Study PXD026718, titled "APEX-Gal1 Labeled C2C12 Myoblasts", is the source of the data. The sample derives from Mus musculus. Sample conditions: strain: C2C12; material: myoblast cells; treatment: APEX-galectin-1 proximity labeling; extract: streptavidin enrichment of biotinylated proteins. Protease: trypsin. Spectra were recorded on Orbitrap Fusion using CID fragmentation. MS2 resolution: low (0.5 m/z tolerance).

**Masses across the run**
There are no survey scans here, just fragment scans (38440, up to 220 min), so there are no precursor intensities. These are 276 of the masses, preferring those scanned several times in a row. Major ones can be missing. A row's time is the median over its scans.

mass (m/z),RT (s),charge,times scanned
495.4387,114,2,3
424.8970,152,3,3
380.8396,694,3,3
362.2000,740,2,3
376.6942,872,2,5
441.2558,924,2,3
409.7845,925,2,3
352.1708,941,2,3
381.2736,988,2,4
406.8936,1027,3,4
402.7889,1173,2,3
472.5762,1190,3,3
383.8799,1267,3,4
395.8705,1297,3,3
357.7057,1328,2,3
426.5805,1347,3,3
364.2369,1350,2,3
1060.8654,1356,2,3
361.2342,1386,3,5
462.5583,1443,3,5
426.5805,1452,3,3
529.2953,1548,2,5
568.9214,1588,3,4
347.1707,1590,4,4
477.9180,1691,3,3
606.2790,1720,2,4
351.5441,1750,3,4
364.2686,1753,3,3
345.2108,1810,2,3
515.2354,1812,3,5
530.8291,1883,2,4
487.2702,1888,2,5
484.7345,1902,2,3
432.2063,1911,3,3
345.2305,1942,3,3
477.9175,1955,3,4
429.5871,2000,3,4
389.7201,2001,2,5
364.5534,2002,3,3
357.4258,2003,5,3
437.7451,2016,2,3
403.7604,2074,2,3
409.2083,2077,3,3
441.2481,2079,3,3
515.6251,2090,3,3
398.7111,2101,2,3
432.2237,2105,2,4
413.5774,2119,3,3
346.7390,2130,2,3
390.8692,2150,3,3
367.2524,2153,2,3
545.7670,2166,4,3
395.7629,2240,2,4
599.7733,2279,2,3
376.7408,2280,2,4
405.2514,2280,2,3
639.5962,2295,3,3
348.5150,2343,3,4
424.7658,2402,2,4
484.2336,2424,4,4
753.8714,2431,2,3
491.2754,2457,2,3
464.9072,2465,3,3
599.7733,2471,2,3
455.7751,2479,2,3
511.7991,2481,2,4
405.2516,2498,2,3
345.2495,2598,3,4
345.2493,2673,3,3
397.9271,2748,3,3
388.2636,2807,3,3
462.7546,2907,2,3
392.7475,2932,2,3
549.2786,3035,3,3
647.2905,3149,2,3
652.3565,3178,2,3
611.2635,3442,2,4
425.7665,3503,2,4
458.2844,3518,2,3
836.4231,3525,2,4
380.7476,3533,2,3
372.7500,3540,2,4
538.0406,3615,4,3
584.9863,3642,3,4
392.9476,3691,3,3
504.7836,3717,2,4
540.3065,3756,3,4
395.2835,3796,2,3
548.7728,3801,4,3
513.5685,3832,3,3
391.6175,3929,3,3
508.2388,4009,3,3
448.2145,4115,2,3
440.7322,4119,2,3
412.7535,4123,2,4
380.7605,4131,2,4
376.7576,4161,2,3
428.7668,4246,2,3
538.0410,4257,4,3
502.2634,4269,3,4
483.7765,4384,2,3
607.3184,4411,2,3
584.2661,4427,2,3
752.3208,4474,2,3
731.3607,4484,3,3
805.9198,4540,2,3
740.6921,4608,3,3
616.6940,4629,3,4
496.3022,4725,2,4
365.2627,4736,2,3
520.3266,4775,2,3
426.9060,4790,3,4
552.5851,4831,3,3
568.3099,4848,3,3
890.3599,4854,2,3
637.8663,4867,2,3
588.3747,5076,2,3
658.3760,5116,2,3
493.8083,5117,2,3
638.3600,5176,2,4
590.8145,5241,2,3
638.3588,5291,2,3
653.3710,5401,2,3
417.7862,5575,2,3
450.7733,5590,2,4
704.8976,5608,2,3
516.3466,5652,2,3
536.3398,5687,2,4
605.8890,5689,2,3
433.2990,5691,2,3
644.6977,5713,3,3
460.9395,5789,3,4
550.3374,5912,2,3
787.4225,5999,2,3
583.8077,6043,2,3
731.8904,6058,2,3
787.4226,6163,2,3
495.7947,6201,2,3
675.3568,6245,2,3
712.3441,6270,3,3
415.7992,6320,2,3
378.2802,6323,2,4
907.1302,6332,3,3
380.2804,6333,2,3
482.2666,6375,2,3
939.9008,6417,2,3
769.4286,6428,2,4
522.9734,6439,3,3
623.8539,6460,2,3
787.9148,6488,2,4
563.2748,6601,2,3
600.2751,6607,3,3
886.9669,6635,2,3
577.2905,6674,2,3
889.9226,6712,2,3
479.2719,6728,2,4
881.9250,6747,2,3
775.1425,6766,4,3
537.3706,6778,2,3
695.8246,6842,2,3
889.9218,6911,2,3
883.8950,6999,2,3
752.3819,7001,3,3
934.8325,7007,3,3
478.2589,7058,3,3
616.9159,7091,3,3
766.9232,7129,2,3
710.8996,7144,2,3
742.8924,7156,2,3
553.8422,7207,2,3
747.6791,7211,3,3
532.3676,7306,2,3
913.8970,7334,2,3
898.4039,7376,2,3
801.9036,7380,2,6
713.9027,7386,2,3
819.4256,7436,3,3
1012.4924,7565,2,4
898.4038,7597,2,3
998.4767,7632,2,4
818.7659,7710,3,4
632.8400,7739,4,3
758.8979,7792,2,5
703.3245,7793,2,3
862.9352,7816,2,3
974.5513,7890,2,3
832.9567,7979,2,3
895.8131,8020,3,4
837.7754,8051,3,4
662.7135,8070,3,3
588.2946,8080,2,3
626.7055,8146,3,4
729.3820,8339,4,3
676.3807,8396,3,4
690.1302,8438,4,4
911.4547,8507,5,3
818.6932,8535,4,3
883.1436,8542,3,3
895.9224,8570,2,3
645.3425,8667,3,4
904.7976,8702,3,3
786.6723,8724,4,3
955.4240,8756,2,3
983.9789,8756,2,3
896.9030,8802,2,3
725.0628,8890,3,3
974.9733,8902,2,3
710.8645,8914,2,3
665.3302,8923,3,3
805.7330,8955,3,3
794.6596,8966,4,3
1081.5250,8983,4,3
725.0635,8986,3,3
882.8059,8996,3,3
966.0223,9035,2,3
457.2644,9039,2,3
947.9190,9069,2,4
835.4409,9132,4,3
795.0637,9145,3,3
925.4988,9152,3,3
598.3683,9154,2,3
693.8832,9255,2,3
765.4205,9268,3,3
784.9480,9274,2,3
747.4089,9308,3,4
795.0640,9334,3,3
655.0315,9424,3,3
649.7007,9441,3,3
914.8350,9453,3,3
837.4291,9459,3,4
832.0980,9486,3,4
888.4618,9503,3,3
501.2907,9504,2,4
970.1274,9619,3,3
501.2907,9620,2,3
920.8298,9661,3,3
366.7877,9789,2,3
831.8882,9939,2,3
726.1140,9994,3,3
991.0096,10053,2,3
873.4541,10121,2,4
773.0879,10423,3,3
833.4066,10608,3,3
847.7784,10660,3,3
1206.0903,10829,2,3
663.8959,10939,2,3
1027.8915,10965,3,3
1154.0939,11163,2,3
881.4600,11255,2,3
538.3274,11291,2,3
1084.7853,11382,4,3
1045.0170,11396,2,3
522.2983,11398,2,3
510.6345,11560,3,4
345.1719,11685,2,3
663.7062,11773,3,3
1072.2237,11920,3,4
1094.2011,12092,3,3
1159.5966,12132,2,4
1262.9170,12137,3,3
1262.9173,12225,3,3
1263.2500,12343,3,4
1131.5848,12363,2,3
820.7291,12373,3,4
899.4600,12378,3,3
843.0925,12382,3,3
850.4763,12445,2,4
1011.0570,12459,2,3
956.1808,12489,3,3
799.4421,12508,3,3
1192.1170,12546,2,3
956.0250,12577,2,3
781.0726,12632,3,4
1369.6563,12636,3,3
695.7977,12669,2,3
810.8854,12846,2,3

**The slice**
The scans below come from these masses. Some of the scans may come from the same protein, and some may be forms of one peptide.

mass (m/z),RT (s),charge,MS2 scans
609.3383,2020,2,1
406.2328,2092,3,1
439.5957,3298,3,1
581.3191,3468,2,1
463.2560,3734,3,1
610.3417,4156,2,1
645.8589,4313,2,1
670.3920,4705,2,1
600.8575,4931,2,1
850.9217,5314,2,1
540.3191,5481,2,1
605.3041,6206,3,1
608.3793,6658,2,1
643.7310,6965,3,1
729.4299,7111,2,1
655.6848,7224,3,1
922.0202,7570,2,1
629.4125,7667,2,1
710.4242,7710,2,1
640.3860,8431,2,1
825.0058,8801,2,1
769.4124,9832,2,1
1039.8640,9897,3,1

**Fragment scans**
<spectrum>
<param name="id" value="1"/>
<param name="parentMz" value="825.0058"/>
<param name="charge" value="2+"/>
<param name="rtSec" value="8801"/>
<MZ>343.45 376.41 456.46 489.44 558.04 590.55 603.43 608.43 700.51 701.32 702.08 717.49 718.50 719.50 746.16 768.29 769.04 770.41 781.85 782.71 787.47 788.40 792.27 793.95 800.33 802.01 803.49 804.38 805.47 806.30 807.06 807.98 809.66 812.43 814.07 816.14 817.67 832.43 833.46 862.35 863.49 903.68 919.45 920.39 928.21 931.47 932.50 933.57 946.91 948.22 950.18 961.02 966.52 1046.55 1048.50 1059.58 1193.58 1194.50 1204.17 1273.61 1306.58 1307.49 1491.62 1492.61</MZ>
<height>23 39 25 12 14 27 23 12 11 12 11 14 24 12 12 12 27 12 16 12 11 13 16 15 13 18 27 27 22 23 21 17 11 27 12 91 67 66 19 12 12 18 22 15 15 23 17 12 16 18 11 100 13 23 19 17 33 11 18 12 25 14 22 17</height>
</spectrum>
Sequences that fit:
1. (tmt)-LLFNDVQTLK(tmt) | 0.99
Source protein: Plectin (Plec, Q9QXS1)
What each peak is: 343.45 [b1]; 376.41 [y1]; 456.46 [b2]; 489.44 [y2]; 590.55 [y3]; 603.43 [b3]; 700.51 [b4-17 or y4-18]; 717.49 [b4]; 718.50 [y4]; 719.50 [y4 13C]; 816.14 [p-18^2]; 817.67 [y5]; 832.43 [b5]; 833.46 [b5 13C]; 931.47 [b6]; 1046.55 [y7]; 1059.58 [b7]; 1193.58 [y8]; 1194.50 [y8 13C]; 1273.61 [b9]; 1306.58 [y9]; 1307.49 [y9 13C]

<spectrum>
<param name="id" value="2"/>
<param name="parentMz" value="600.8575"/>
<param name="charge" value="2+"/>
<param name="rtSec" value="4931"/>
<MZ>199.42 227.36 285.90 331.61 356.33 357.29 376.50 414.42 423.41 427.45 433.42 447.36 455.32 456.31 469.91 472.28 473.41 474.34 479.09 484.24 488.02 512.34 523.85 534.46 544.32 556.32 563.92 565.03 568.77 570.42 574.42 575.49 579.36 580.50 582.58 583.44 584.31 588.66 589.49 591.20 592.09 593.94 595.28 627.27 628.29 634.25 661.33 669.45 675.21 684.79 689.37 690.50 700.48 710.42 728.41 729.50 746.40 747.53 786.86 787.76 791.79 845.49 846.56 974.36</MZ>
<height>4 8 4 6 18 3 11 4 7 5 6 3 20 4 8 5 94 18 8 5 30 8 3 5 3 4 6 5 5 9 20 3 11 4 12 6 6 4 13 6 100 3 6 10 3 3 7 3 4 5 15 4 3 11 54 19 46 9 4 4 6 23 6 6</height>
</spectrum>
Sequences that fit:
1. IIEVGDTPK(tmt) | 0.99
Source protein: Protein transport protein Sec61 subunit alpha isoform 1 (Sec61a1, P61620) (or a close relative)
What each peak is: 227.36 [b2]; 356.33 [b3]; 357.29 [b3 13C]; 376.50 [y1]; 455.32 [b4 or y2-18]; 473.41 [y2]; 474.34 [y2 13C]; 488.02 [y7^2]; 512.34 [b5]; 544.32 [y8^2]; 556.32 [y3-18]; 574.42 [y3]; 575.49 [y3 13C]; 592.09 [p-18^2]; 627.27 [b6]; 628.29 [b6 13C]; 689.37 [y4]; 690.50 [y4 13C]; 710.42 [b7-18]; 728.41 [b7]; 729.50 [b7 13C]; 746.40 [y5]; 747.53 [y5 13C]; 845.49 [y6]; 846.56 [y6 13C]

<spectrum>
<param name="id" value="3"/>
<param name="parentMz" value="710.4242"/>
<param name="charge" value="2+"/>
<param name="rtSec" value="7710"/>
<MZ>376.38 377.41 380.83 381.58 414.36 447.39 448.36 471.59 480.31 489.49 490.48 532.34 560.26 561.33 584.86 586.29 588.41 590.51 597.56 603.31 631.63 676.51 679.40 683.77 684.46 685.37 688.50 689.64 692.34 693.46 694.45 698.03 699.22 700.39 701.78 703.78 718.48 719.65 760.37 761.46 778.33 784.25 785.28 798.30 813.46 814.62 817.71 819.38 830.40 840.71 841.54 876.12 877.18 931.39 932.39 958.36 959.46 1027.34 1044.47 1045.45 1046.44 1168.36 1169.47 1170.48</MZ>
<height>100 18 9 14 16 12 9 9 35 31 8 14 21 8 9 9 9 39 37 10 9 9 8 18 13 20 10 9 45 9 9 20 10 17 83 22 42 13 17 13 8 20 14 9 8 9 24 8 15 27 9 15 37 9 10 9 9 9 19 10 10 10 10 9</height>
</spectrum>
Compared with scan 1, the neutral mass is about 229.16 Da lighter. Shared peaks include that scan's y1, y2, y3, y4 and y5. Moved by the same mass: scan 1's b5 to 603.31, b7 to 830.40, b9 to 1044.47.
Sequences that fit:
1. LLFNDVQTLK(tmt) | 0.99
Source protein: Plectin (Plec, Q9QXS1)
What each peak is: 376.38 [y1]; 377.41 [y1 13C]; 489.49 [y2]; 490.48 [y2 13C]; 586.29 [b5-17]; 590.51 [y3]; 597.56 [y8^2]; 603.31 [b5]; 684.46 [b6-18]; 685.37 [b6-17]; 701.78 [p-18^2]; 718.48 [y4]; 719.65 [y4 13C]; 813.46 [b7-17]; 817.71 [y5]; 830.40 [b7]; 931.39 [b8]; 1044.47 [b9]; 1045.45 [b9 13C]

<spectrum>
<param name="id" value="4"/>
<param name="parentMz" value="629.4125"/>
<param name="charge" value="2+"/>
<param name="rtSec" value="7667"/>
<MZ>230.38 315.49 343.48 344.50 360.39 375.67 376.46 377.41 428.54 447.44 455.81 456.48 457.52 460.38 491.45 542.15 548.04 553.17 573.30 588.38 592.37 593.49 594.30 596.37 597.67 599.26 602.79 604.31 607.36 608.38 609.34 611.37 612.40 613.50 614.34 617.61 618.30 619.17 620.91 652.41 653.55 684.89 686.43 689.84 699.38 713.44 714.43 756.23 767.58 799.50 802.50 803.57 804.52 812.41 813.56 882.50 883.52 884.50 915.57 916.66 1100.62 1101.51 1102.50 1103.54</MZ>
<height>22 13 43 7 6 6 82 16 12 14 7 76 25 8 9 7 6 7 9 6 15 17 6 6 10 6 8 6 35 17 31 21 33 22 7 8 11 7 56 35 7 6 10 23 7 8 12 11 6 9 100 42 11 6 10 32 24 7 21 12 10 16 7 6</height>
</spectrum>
Sequences that fit:
1. (tmt)-LLPLTDK(tmt) | 0.70
Source protein: Plectin (Plec, Q9QXS1), if the peptide is right
What each peak is: 343.48 [b1]; 376.46 [y1]; 377.41 [y1 13C]; 428.54 [a2]; 456.48 [b2]; 457.52 [b2 13C]; 491.45 [y2]; 592.37 [y3]; 767.58 [b5]; 802.50 [y5]; 803.57 [y5 13C]; 882.50 [b6]; 915.57 [y6]; 916.66 [y6 13C]

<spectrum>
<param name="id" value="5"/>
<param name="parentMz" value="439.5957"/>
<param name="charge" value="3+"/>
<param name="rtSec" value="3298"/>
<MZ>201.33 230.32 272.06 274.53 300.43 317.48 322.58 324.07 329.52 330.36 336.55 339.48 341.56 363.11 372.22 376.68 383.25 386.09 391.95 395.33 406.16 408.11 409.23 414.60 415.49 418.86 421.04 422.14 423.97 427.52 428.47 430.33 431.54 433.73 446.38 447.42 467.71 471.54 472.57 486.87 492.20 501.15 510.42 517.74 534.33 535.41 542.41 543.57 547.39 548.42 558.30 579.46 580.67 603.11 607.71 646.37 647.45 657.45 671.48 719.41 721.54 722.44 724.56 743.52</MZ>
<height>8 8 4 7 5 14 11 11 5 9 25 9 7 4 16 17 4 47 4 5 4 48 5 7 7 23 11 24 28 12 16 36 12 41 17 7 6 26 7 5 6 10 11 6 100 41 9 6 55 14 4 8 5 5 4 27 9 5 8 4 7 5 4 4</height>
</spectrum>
Sequences that fit:
1. LK(tmt)AEVTEAAR | 0.90
Source protein: Plectin (Plec, Q9QXS1)
What each peak is: 317.48 [y3]; 324.07 [y6^2]; 336.55 [b4^2]; 386.09 [b5^2]; 423.97 [y8^2]; 427.52 [b6-18^2]; 433.73 [p-18^3]; 446.38 [y4]; 447.42 [y4 13C]; 471.54 [b2]; 472.57 [b2 13C]; 501.15 [b7^2]; 542.41 [b3]; 547.39 [y5]; 548.42 [y5 13C]; 646.37 [y6]; 647.45 [y6 13C]; 671.48 [b4]

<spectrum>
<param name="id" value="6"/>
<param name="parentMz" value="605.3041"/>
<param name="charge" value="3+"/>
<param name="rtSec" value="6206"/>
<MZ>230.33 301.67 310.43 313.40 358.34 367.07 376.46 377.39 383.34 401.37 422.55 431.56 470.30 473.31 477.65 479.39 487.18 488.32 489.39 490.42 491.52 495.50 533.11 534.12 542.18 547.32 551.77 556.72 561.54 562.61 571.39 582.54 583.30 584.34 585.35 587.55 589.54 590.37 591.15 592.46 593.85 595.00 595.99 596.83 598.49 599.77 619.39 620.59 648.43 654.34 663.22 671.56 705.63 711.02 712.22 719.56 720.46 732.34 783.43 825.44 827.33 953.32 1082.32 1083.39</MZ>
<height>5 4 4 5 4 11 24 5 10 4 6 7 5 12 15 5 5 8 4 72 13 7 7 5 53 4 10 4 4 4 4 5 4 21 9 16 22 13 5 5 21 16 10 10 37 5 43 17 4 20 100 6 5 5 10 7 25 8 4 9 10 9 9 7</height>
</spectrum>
Sequences that fit:
1. DEMHAQLQELENK(tmt) | 0.99
Source protein: SUN domain-containing protein 2 (Sun2, Q8BJS4)
What each peak is: 310.43 [y3^2]; 367.07 [y4^2]; 376.46 [y1]; 377.39 [y1 13C]; 473.31 [y2-17]; 477.65 [b8^2]; 490.42 [y2]; 491.52 [y2 13C]; 542.18 [b9^2]; 551.77 [y7^2]; 584.34 [b5]; 585.35 [b5 13C]; 589.54 [b10-18^2]; 598.49 [b10^2]; 619.39 [y3]; 663.22 [b11^2]; 712.22 [b6]; 825.44 [b7]; 953.32 [b8]; 1082.32 [b9]; 1083.39 [b9 13C]

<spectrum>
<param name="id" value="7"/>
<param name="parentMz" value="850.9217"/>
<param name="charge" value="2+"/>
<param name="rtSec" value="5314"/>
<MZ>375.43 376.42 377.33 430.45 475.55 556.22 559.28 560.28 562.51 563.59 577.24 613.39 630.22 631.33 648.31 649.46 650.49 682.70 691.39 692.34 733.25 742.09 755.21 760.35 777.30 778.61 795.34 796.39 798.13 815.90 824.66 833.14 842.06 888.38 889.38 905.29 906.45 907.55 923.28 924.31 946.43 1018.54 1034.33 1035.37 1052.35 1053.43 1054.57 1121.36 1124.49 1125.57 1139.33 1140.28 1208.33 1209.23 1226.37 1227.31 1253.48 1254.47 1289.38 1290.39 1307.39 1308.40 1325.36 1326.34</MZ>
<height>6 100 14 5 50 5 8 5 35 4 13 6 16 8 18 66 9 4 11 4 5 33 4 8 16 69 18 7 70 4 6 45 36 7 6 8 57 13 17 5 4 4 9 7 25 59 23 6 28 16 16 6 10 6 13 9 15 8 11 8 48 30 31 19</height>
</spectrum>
Sequences that fit:
1. SMTQEAFQESSVK(tmt) | 0.99
Source protein: SUN domain-containing protein 2 (Sun2, Q8BJS4)
What each peak is: 376.42 [y1]; 377.33 [y1 13C]; 475.55 [y2]; 559.28 [b5-18]; 562.51 [y3]; 563.59 [y3 13C]; 577.24 [b5]; 630.22 [b6-18]; 648.31 [b6]; 649.46 [y4]; 650.49 [y4 13C]; 691.39 [y10^2]; 742.09 [y11^2]; 760.35 [y5-18]; 777.30 [b7-18]; 778.61 [y5]; 795.34 [b7]; 796.39 [b7 13C]; 842.06 [p-18^2]; 888.38 [y6-18]; 905.29 [b8-18]; 906.45 [y6]; 907.55 [y6 13C]; 923.28 [b8]; 924.31 [b8 13C]; 1034.33 [b9-18]; 1052.35 [b9]; 1053.43 [y7]; 1054.57 [y7 13C]; 1121.36 [b10-18]; 1124.49 [y8]; 1125.57 [y8 13C]; 1139.33 [b10]; 1140.28 [b10 13C]; 1208.33 [b11-18]; 1209.23 [b11-18 13C]; 1226.37 [b11]; 1227.31 [b11 13C]; 1253.48 [y9]; 1254.47 [y9 13C]; 1325.36 [b12]; 1326.34 [b12 13C]

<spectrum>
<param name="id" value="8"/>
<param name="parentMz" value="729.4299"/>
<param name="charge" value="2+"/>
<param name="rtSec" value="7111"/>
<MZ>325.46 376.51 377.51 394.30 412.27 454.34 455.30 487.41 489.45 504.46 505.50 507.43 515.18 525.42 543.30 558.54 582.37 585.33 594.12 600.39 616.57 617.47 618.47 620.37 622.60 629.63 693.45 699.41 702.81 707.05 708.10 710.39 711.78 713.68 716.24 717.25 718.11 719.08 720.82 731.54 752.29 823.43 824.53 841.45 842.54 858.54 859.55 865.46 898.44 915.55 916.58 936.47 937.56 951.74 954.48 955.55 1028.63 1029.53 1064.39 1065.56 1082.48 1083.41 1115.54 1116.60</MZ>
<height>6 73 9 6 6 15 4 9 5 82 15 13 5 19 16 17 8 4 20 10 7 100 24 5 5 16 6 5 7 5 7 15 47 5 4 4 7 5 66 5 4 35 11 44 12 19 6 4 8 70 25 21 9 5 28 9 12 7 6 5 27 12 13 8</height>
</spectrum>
Sequences that fit:
1. EAAASLGQILQK(tmt) | 0.99
Source protein: SUN domain-containing protein 2 (Sun2, Q8BJS4)
What each peak is: 412.27 [b5-18]; 504.46 [y2]; 505.50 [y2 13C]; 543.30 [b6]; 558.54 [y8^2]; 582.37 [b7-18]; 594.12 [y9^2]; 600.39 [y3-17 or b7]; 617.47 [y3]; 618.47 [y3 13C]; 629.63 [y10^2]; 710.39 [b8-18]; 720.82 [p-18^2]; 823.43 [b9-18]; 824.53 [b9-18 13C]; 841.45 [b9]; 842.54 [b9 13C]; 858.54 [y5]; 859.55 [y5 13C]; 915.55 [y6]; 916.58 [y6 13C]; 936.47 [b10-18]; 937.56 [b10-18 13C]; 954.48 [b10]; 955.55 [b10 13C]; 1028.63 [y7]; 1029.53 [y7 13C]; 1082.48 [b11]; 1083.41 [b11 13C]; 1115.54 [y8]; 1116.60 [y8 13C]

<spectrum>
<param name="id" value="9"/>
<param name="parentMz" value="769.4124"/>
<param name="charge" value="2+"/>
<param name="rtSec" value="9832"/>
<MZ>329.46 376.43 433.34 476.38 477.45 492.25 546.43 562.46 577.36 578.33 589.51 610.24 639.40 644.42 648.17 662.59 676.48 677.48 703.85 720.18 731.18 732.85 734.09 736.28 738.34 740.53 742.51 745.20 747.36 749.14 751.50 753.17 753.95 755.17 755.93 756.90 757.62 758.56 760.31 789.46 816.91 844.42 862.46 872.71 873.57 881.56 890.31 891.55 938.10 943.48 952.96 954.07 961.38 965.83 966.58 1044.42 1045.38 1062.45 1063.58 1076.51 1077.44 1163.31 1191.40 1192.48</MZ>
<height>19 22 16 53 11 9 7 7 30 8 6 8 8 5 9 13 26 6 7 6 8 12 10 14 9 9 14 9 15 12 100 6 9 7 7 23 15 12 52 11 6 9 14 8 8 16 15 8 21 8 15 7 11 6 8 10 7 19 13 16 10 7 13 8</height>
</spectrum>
Sequences that fit:
1. AGSFVWTLVTFPGR | 0.99
Source protein: SUN domain-containing protein 2 (Sun2, Q8BJS4)
What each peak is: 329.46 [y3]; 476.38 [y4]; 477.45 [y4 13C]; 577.36 [y5]; 578.33 [y5 13C]; 648.17 [b6]; 676.48 [y6]; 677.48 [y6 13C]; 760.31 [p-18^2]; 789.46 [y7]; 844.42 [b8-18]; 862.46 [b8]; 890.31 [y8]; 943.48 [b9-18]; 961.38 [b9]; 1062.45 [b10]; 1063.58 [b10 13C]; 1076.51 [y9]; 1077.44 [y9 13C]

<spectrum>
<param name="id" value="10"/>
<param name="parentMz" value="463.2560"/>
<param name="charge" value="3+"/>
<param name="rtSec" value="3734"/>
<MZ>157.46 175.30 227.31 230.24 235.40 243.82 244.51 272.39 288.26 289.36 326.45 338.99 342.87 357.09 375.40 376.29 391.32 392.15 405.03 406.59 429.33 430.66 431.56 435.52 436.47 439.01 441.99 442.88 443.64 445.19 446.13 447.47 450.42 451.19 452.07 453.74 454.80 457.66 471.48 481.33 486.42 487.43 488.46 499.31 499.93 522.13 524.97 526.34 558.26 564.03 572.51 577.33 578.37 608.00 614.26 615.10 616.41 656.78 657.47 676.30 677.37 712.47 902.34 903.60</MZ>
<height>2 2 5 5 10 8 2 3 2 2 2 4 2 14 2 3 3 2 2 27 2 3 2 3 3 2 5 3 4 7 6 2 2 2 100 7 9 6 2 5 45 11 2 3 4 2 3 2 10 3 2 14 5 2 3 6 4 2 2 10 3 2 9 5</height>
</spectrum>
Sequences that fit:
1. K(tmt)QPEVWESR | 0.75
Source protein: SUN domain-containing protein 2 (Sun2, Q8BJS4), if the peptide is right
What each peak is: 357.09 [b4^2]; 391.32 [y3]; 406.59 [b5^2]; 452.07 [y7^2]; 486.42 [b2]; 487.43 [b2 13C]; 499.31 [b6^2]; 564.03 [b7^2]; 577.33 [y4]; 578.37 [y4 13C]; 676.30 [y5]; 677.37 [y5 13C]; 712.47 [b4]; 902.34 [y7]

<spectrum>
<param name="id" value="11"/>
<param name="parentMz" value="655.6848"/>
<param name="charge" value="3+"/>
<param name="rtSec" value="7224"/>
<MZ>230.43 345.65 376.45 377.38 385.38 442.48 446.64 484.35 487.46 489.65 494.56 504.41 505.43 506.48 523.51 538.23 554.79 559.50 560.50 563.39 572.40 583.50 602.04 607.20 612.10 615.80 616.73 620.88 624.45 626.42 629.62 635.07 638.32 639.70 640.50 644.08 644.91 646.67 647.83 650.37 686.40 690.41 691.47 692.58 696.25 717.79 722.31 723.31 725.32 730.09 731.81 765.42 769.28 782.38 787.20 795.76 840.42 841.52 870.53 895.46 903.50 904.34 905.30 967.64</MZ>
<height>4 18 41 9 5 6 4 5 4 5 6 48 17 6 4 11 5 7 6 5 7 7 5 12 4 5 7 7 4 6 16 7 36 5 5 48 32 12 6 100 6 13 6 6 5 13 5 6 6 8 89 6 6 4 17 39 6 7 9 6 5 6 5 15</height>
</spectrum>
Sequences that fit:
1. RLEALAADFSSNWQK(tmt) | 0.99
Source protein: SUN domain-containing protein 2 (Sun2, Q8BJS4)
What each peak is: 345.65 [y3^2]; 376.45 [y1]; 377.38 [y1 13C]; 504.41 [y2]; 505.43 [y2 13C]; 538.23 [b10^2]; 563.39 [y7^2]; 583.50 [b5]; 620.88 [y8^2]; 629.62 [b12-18^2]; 638.32 [b12^2]; 690.41 [y3]; 691.47 [y3 13C]; 731.81 [b13^2]; 795.76 [b14^2]; 840.42 [b8]

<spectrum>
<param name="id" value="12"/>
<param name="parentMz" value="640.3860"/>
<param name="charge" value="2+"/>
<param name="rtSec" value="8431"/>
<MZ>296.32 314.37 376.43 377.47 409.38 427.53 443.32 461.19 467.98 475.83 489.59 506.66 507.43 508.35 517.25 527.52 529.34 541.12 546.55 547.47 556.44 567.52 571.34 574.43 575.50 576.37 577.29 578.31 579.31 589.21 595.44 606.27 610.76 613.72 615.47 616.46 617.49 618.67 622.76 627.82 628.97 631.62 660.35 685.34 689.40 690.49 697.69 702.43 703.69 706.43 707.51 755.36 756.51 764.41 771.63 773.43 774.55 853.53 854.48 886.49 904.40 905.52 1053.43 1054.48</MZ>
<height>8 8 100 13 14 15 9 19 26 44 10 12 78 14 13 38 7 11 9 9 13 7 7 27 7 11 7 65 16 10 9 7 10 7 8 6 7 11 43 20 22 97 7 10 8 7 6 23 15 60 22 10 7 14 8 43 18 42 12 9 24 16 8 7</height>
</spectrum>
Sequences that fit:
1. LISLFQAMK(tmt) | 0.99
Source protein: Plectin (Plec, Q9QXS1)
What each peak is: 296.32 [b3-18]; 314.37 [b3]; 376.43 [y1]; 377.47 [y1 13C]; 409.38 [b4-18]; 427.53 [y5^2 or b4]; 507.43 [y2]; 508.35 [y2 13C]; 527.52 [y7^2]; 556.44 [b5-18]; 574.43 [b5]; 575.50 [b5 13C]; 578.31 [y3]; 579.31 [y3 13C]; 631.62 [p-18^2]; 685.34 [b6-17]; 689.40 [y4-17]; 702.43 [b6]; 706.43 [y4]; 707.51 [y4 13C]; 773.43 [b7]; 774.55 [b7 13C]; 853.53 [y5]; 854.48 [y5 13C]; 886.49 [b8-18]; 904.40 [b8]; 905.52 [b8 13C]

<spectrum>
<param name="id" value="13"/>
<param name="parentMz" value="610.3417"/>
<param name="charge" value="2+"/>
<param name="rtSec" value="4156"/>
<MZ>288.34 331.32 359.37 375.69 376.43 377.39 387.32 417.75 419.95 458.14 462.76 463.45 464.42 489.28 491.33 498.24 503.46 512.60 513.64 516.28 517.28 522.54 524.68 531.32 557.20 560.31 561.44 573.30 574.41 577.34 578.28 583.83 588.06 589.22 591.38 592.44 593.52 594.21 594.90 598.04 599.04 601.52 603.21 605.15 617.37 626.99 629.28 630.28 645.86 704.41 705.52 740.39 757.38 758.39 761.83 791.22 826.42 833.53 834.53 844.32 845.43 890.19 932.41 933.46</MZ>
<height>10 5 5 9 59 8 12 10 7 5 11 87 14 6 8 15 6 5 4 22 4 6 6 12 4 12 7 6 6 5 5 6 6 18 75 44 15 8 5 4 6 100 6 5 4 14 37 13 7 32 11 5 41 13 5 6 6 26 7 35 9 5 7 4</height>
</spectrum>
Sequences that fit:
1. SAEVELQSK(tmt) | 0.99
Source protein: Plectin (Plec, Q9QXS1)
What each peak is: 288.34 [b3]; 376.43 [y1]; 377.39 [y1 13C]; 387.32 [b4]; 417.75 [y5^2]; 463.45 [y2]; 464.42 [y2 13C]; 498.24 [b5-18]; 516.28 [b5]; 517.28 [b5 13C]; 531.32 [y7^2]; 573.30 [y3-18]; 574.41 [y3-17]; 591.38 [y3]; 601.52 [p-18^2]; 629.28 [b6]; 630.28 [b6 13C]; 704.41 [y4]; 705.52 [y4 13C]; 740.39 [b7-17]; 757.38 [b7]; 758.39 [b7 13C]; 826.42 [b8-18]; 833.53 [y5]; 834.53 [y5 13C]; 844.32 [b8]; 845.43 [b8 13C]

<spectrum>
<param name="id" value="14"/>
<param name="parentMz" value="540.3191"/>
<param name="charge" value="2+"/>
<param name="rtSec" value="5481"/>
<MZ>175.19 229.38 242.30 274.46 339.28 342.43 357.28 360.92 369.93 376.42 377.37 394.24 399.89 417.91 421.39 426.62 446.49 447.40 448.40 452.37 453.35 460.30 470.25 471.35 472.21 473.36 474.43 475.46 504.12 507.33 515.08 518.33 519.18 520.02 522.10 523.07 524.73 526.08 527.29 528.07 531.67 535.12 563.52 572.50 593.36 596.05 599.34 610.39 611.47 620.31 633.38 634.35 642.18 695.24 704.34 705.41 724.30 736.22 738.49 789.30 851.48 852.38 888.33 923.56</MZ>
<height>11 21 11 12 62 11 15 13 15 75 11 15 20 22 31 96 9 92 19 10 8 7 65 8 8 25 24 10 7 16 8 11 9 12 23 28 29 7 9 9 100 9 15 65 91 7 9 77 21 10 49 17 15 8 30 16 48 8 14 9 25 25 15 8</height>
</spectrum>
Sequences that fit:
1. LDLQYAK(tmt) | 0.95
Source protein: Plectin (Plec, Q9QXS1)
What each peak is: 342.43 [b3]; 369.93 [y4^2]; 376.42 [y1]; 377.37 [y1 13C]; 426.62 [y5^2]; 447.40 [y2]; 448.40 [y2 13C]; 452.37 [b4-18]; 470.25 [b4]; 471.35 [b4 13C]; 531.67 [p-18^2]; 610.39 [y3]; 611.47 [y3 13C]; 633.38 [b5]; 634.35 [b5 13C]; 704.34 [b6]; 705.41 [b6 13C]; 738.49 [y4]; 851.48 [y5]

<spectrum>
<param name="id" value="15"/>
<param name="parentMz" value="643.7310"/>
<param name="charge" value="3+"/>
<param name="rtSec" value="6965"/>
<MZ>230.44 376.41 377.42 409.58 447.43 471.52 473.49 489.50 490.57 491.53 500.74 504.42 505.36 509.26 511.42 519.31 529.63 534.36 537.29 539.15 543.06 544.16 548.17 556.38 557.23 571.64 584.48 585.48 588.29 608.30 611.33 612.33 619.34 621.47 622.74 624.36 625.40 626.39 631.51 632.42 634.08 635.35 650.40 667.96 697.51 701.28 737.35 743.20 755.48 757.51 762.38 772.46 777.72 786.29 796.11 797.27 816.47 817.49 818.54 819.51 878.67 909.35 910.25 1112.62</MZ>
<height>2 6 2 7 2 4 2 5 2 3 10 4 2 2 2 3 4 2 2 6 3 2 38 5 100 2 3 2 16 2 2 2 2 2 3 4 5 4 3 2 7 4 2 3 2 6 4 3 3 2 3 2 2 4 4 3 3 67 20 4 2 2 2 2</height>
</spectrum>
Sequences that fit:
1. SSIAGLLLK(tmt)PTNEK(tmt) | 0.99
Source protein: Plectin (Plec, Q9QXS1)
What each peak is: 376.41 [y1]; 377.42 [y1 13C]; 511.42 [b6-18]; 548.17 [y11^3 or b9-18^2]; 557.23 [b9^2]; 588.29 [y6^2]; 701.28 [y8^2]; 755.48 [b8]; 786.29 [y10^2]; 817.49 [y5]; 818.54 [y5 13C]

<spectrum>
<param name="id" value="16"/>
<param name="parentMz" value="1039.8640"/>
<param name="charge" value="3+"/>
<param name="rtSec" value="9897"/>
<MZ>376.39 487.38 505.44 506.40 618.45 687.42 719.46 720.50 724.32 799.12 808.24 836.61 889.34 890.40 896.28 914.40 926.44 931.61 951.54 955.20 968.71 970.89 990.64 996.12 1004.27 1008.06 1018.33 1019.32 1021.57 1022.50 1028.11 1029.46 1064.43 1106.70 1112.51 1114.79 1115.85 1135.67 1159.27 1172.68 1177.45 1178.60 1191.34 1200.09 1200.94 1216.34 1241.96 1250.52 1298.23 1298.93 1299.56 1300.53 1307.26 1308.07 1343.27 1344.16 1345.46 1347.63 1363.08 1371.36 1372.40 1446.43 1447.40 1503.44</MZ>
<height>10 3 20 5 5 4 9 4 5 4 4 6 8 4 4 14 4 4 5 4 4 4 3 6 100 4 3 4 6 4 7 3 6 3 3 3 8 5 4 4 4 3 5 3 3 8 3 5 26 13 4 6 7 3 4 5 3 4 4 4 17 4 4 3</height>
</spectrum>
Sequences that fit:
1. TQLASWSDPTEETGPVAGILDTETLEK(tmt) | 0.99
Source protein: Plectin (Plec, Q9QXS1)
What each peak is: 376.39 [y1]; 487.38 [y2-18]; 505.44 [y2]; 506.40 [y2 13C]; 618.45 [y3]; 687.42 [b6]; 719.46 [y4]; 720.50 [y4 13C]; 808.24 [y13^2]; 836.61 [y14^2]; 889.34 [b8]; 890.40 [b8 13C]; 914.40 [b18^2]; 931.61 [y6-18]; 951.54 [y16^2]; 1064.43 [y7]; 1135.67 [b22^2]; 1172.68 [y20^2]; 1200.09 [b23^2]; 1298.23 [b25-18^2]; 1307.26 [b25^2]; 1345.46 [b12]; 1347.63 [y10]

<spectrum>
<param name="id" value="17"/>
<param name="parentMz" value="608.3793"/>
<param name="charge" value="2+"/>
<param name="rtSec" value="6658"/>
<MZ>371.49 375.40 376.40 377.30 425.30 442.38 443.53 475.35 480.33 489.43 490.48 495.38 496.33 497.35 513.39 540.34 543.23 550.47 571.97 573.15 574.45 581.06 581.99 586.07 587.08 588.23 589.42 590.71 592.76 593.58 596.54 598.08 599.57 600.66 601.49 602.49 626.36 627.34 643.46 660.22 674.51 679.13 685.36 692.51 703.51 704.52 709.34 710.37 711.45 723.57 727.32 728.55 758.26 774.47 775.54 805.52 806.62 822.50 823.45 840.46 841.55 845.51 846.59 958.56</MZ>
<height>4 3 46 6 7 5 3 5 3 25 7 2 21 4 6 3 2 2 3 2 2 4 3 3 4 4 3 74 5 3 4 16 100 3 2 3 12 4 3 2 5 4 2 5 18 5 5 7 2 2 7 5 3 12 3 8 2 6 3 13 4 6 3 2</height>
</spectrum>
Sequences that fit:
1. QELAALTLK(tmt) | 0.99
Source protein: SUN domain-containing protein 2 (Sun2, Q8BJS4)
What each peak is: 376.40 [y1]; 377.30 [y1 13C]; 425.30 [b4-17]; 442.38 [b4]; 489.43 [y2]; 490.48 [y2 13C]; 496.33 [b5-17]; 497.35 [b5-17 13C]; 513.39 [b5]; 590.71 [y3]; 599.57 [p-18^2]; 626.36 [b6]; 627.34 [b6 13C]; 703.51 [y4]; 704.52 [y4 13C]; 709.34 [b7-18]; 710.37 [b7-17]; 711.45 [b7-17 13C]; 727.32 [b7]; 774.47 [y5]; 775.54 [y5 13C]; 822.50 [b8-18]; 840.46 [b8]; 841.55 [b8 13C]; 845.51 [y6]; 846.59 [y6 13C]

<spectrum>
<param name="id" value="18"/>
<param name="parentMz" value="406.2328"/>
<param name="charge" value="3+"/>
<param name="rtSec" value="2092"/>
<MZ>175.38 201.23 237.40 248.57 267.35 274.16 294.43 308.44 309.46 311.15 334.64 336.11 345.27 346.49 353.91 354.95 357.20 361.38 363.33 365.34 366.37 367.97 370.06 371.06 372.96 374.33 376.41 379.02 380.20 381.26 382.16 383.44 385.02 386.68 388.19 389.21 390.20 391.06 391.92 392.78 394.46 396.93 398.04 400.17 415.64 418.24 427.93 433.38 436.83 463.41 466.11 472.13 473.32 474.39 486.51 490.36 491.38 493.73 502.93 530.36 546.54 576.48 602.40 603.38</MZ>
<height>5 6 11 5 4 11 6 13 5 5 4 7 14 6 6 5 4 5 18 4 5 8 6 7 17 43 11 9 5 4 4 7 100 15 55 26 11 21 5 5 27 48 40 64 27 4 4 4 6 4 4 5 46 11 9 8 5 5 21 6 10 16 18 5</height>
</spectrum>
Sequences that fit:
1. GK(tmt)AEEQAVR | 0.98
Source protein: Plectin (Plec, Q9QXS1)
What each peak is: 237.40 [y4^2]; 274.16 [y2]; 308.44 [b4^2]; 345.27 [y3]; 372.96 [b5^2]; 400.17 [p-18^3]; 473.32 [y4]; 474.39 [y4 13C]; 602.40 [y5]; 603.38 [y5 13C]

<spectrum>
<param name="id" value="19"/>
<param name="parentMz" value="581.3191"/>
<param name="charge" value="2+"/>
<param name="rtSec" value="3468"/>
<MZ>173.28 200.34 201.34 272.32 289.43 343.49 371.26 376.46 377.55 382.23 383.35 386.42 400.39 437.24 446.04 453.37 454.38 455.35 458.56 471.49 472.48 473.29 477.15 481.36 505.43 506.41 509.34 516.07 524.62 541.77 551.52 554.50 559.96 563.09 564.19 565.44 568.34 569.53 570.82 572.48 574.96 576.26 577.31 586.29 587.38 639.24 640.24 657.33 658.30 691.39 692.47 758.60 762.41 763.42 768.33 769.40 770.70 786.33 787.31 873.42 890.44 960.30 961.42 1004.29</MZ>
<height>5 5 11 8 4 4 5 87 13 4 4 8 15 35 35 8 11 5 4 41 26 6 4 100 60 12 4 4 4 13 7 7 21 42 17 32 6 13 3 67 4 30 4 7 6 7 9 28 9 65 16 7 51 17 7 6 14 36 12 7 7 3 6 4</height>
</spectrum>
Sequences that fit:
1. SLAQADAEK(tmt) | 0.99
Source protein: Plectin (Plec, Q9QXS1)
What each peak is: 173.28 [a2]; 201.34 [b2]; 272.32 [b3]; 376.46 [y1]; 377.55 [y1 13C]; 382.23 [b4-18]; 400.39 [b4]; 446.04 [y6^2]; 453.37 [b5-18]; 454.38 [b5-17]; 471.49 [b5]; 481.36 [y7^2]; 505.43 [y2]; 506.41 [y2 13C]; 568.34 [b6-18]; 572.48 [p-18^2]; 576.26 [y3]; 577.31 [y3 13C]; 586.29 [b6]; 639.24 [b7-18]; 640.24 [b7-17]; 657.33 [b7]; 658.30 [b7 13C]; 691.39 [y4]; 692.47 [y4 13C]; 762.41 [y5]; 763.42 [y5 13C]; 768.33 [b8-18]; 786.33 [b8]; 787.31 [b8 13C]; 873.42 [y6-17]; 890.44 [y6]; 961.42 [y7]

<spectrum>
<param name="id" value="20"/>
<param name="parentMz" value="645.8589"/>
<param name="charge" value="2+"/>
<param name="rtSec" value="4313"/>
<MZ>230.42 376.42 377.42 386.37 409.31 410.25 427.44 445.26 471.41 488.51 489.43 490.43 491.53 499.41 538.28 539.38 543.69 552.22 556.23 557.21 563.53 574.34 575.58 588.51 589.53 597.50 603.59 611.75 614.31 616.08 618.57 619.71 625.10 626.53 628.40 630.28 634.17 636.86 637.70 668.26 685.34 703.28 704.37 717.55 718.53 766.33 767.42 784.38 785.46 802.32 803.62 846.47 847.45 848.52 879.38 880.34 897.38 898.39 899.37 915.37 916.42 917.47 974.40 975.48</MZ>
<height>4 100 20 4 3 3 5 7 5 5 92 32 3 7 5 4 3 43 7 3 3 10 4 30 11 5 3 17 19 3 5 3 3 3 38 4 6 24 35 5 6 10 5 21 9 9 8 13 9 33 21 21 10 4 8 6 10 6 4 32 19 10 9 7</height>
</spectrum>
Sequences that fit:
1. STQGAEEVLK(tmt) | 0.99
Source protein: Plectin (Plec, Q9QXS1)
What each peak is: 376.42 [y1]; 377.42 [y1 13C]; 445.26 [b5]; 471.41 [y2-18]; 489.43 [y2]; 490.43 [y2 13C]; 552.22 [y8^2]; 556.23 [b6-18]; 574.34 [b6]; 588.51 [y3]; 589.53 [y3 13C]; 636.86 [p-18^2]; 637.70 [p-17^2]; 685.34 [b7-18]; 703.28 [b7]; 704.37 [b7 13C]; 717.55 [y4]; 718.53 [y4 13C]; 784.38 [b8-18]; 802.32 [b8]; 846.47 [y5]; 847.45 [y5 13C]; 897.38 [b9-18]; 915.37 [b9]; 916.42 [b9 13C]; 974.40 [y7]

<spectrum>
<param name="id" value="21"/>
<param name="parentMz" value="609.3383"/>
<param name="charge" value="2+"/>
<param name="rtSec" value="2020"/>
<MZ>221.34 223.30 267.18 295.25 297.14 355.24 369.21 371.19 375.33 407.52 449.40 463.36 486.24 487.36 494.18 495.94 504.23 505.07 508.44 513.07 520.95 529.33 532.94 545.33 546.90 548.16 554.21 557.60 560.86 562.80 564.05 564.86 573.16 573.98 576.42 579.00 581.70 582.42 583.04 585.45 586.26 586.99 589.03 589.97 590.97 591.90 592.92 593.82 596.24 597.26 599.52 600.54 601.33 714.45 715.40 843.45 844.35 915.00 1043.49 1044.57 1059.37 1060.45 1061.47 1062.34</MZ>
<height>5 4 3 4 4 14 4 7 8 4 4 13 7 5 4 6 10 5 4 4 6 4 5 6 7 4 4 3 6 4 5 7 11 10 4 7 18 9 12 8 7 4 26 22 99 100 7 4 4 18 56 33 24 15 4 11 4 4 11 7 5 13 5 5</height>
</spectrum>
Sequences that fit:
1. K(tmt)QVEEAER | 0.80
Source protein: Plectin (Plec, Q9QXS1), if the peptide is right
What each peak is: 375.33 [y3]; 504.23 [y4]; 585.45 [b3]; 714.45 [b4]; 843.45 [b5]; 844.35 [b5 13C]; 1043.49 [b7]; 1044.57 [b7 13C]

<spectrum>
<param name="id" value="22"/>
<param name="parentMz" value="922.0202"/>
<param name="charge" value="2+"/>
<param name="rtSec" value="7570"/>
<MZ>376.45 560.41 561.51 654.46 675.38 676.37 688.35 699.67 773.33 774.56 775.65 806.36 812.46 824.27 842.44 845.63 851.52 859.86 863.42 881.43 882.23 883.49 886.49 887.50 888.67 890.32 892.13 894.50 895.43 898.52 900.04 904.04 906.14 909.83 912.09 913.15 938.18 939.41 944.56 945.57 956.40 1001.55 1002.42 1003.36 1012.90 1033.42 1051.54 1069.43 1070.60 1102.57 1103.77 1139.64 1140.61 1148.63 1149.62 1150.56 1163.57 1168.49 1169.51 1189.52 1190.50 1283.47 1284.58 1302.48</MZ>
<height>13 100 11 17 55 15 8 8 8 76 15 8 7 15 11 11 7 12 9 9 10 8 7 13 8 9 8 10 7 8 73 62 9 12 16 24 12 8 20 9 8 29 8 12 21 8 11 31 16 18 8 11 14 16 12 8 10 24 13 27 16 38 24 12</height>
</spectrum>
Sequences that fit:
1. LLDAQLSTGGIVDPSK(tmt) | 0.99
Source protein: Plectin (Plec, Q9QXS1)
What each peak is: 376.45 [y1]; 560.41 [y3]; 561.51 [y3 13C]; 654.46 [b6]; 675.38 [y4]; 676.37 [y4 13C]; 774.56 [y5]; 775.65 [y5 13C]; 842.44 [b8]; 881.43 [b9-18]; 887.50 [y6]; 888.67 [y6 13C]; 913.15 [p-18^2]; 944.56 [y7]; 945.57 [y7 13C]; 956.40 [b10]; 1001.55 [y8]; 1002.42 [y8 13C]; 1051.54 [b11-18]; 1069.43 [b11]; 1070.60 [b11 13C]; 1102.57 [y9]; 1103.77 [y9 13C]; 1168.49 [b12]; 1169.51 [b12 13C]; 1189.52 [y10]; 1190.50 [y10 13C]; 1283.47 [b13]; 1284.58 [b13 13C]

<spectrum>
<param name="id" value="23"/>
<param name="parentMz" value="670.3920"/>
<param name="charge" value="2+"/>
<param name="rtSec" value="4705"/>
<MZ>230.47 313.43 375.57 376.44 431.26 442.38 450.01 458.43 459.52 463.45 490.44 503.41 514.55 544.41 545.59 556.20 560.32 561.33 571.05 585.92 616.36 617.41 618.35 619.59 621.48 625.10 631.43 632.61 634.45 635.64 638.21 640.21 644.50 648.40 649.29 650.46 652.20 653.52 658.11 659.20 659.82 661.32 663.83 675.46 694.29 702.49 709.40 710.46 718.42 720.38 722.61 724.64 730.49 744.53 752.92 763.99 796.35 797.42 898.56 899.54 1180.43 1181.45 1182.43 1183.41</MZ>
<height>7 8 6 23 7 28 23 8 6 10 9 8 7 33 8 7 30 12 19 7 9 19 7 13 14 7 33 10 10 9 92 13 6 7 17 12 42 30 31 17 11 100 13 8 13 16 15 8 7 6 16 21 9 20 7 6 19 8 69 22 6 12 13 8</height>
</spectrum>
Sequences that fit:
1. AQLEPVASPAK(tmt) | 0.99
Source protein: Plectin (Plec, Q9QXS1)
What each peak is: 376.44 [y1]; 442.38 [b4]; 450.01 [y7^2]; 514.55 [y8^2]; 544.41 [y3]; 545.59 [y3 13C]; 571.05 [y9^2]; 631.43 [y4]; 632.61 [y4 13C]; 638.21 [b6]; 661.32 [p-18^2]; 702.49 [y5]; 709.40 [b7]; 710.46 [b7 13C]; 796.35 [b8]; 797.42 [b8 13C]; 898.56 [y7]; 899.54 [y7 13C]

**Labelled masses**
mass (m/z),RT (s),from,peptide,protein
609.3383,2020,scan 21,K(tmt)QVEEAER (uncertain),"Plec, if the peptide is right"
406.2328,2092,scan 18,GK(tmt)AEEQAVR,Plec
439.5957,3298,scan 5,LK(tmt)AEVTEAAR,Plec
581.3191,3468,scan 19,SLAQADAEK(tmt),Plec
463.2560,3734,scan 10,K(tmt)QPEVWESR (uncertain),"Sun2, if the peptide is right"
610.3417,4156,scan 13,SAEVELQSK(tmt),Plec
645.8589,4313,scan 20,STQGAEEVLK(tmt),Plec
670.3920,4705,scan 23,AQLEPVASPAK(tmt),Plec
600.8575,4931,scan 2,IIEVGDTPK(tmt),Sec61a1 (or a close relative)
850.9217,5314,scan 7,SMTQEAFQESSVK(tmt),Sun2
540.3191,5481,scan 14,LDLQYAK(tmt),Plec
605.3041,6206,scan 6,DEMHAQLQELENK(tmt),Sun2
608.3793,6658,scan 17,QELAALTLK(tmt),Sun2
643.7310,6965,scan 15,SSIAGLLLK(tmt)PTNEK(tmt),Plec
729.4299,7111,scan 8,EAAASLGQILQK(tmt),Sun2
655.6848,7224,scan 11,RLEALAADFSSNWQK(tmt),Sun2
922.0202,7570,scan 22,LLDAQLSTGGIVDPSK(tmt),Plec
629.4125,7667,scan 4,(tmt)-LLPLTDK(tmt) (uncertain),"Plec, if the peptide is right"
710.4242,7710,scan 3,LLFNDVQTLK(tmt),Plec
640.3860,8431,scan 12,LISLFQAMK(tmt),Plec
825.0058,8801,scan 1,(tmt)-LLFNDVQTLK(tmt),Plec
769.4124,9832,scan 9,AGSFVWTLVTFPGR,Sun2
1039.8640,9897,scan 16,TQLASWSDPTEETGPVAGILDTETLEK(tmt),Plec

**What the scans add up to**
- Scans 1, 3, 5, 12, 13, 14, 15, 16, 18, 19, 20, 22 and 23: 12 peptides of Plectin (Plec, Q9QXS1). These scans cover residues 599-608, 742-748, 1242-1251, 1436-1446, 1718-1726, 1801-1809, 1822-1830, 2357-2366, 2840-2853, 3277-3292, 4166-4174 and 4409-4435 of its 4691 residues. Scans 4 and 21 may belong here too.
- Scans 6, 7, 8, 9, 11 and 17: 6 peptides of SUN domain-containing protein 2 (Sun2, Q8BJS4). These scans cover residues 173-186, 300-314, 411-423, 437-445, 493-505 and 520-531 of its 731 residues. Scan 10 may belong here too.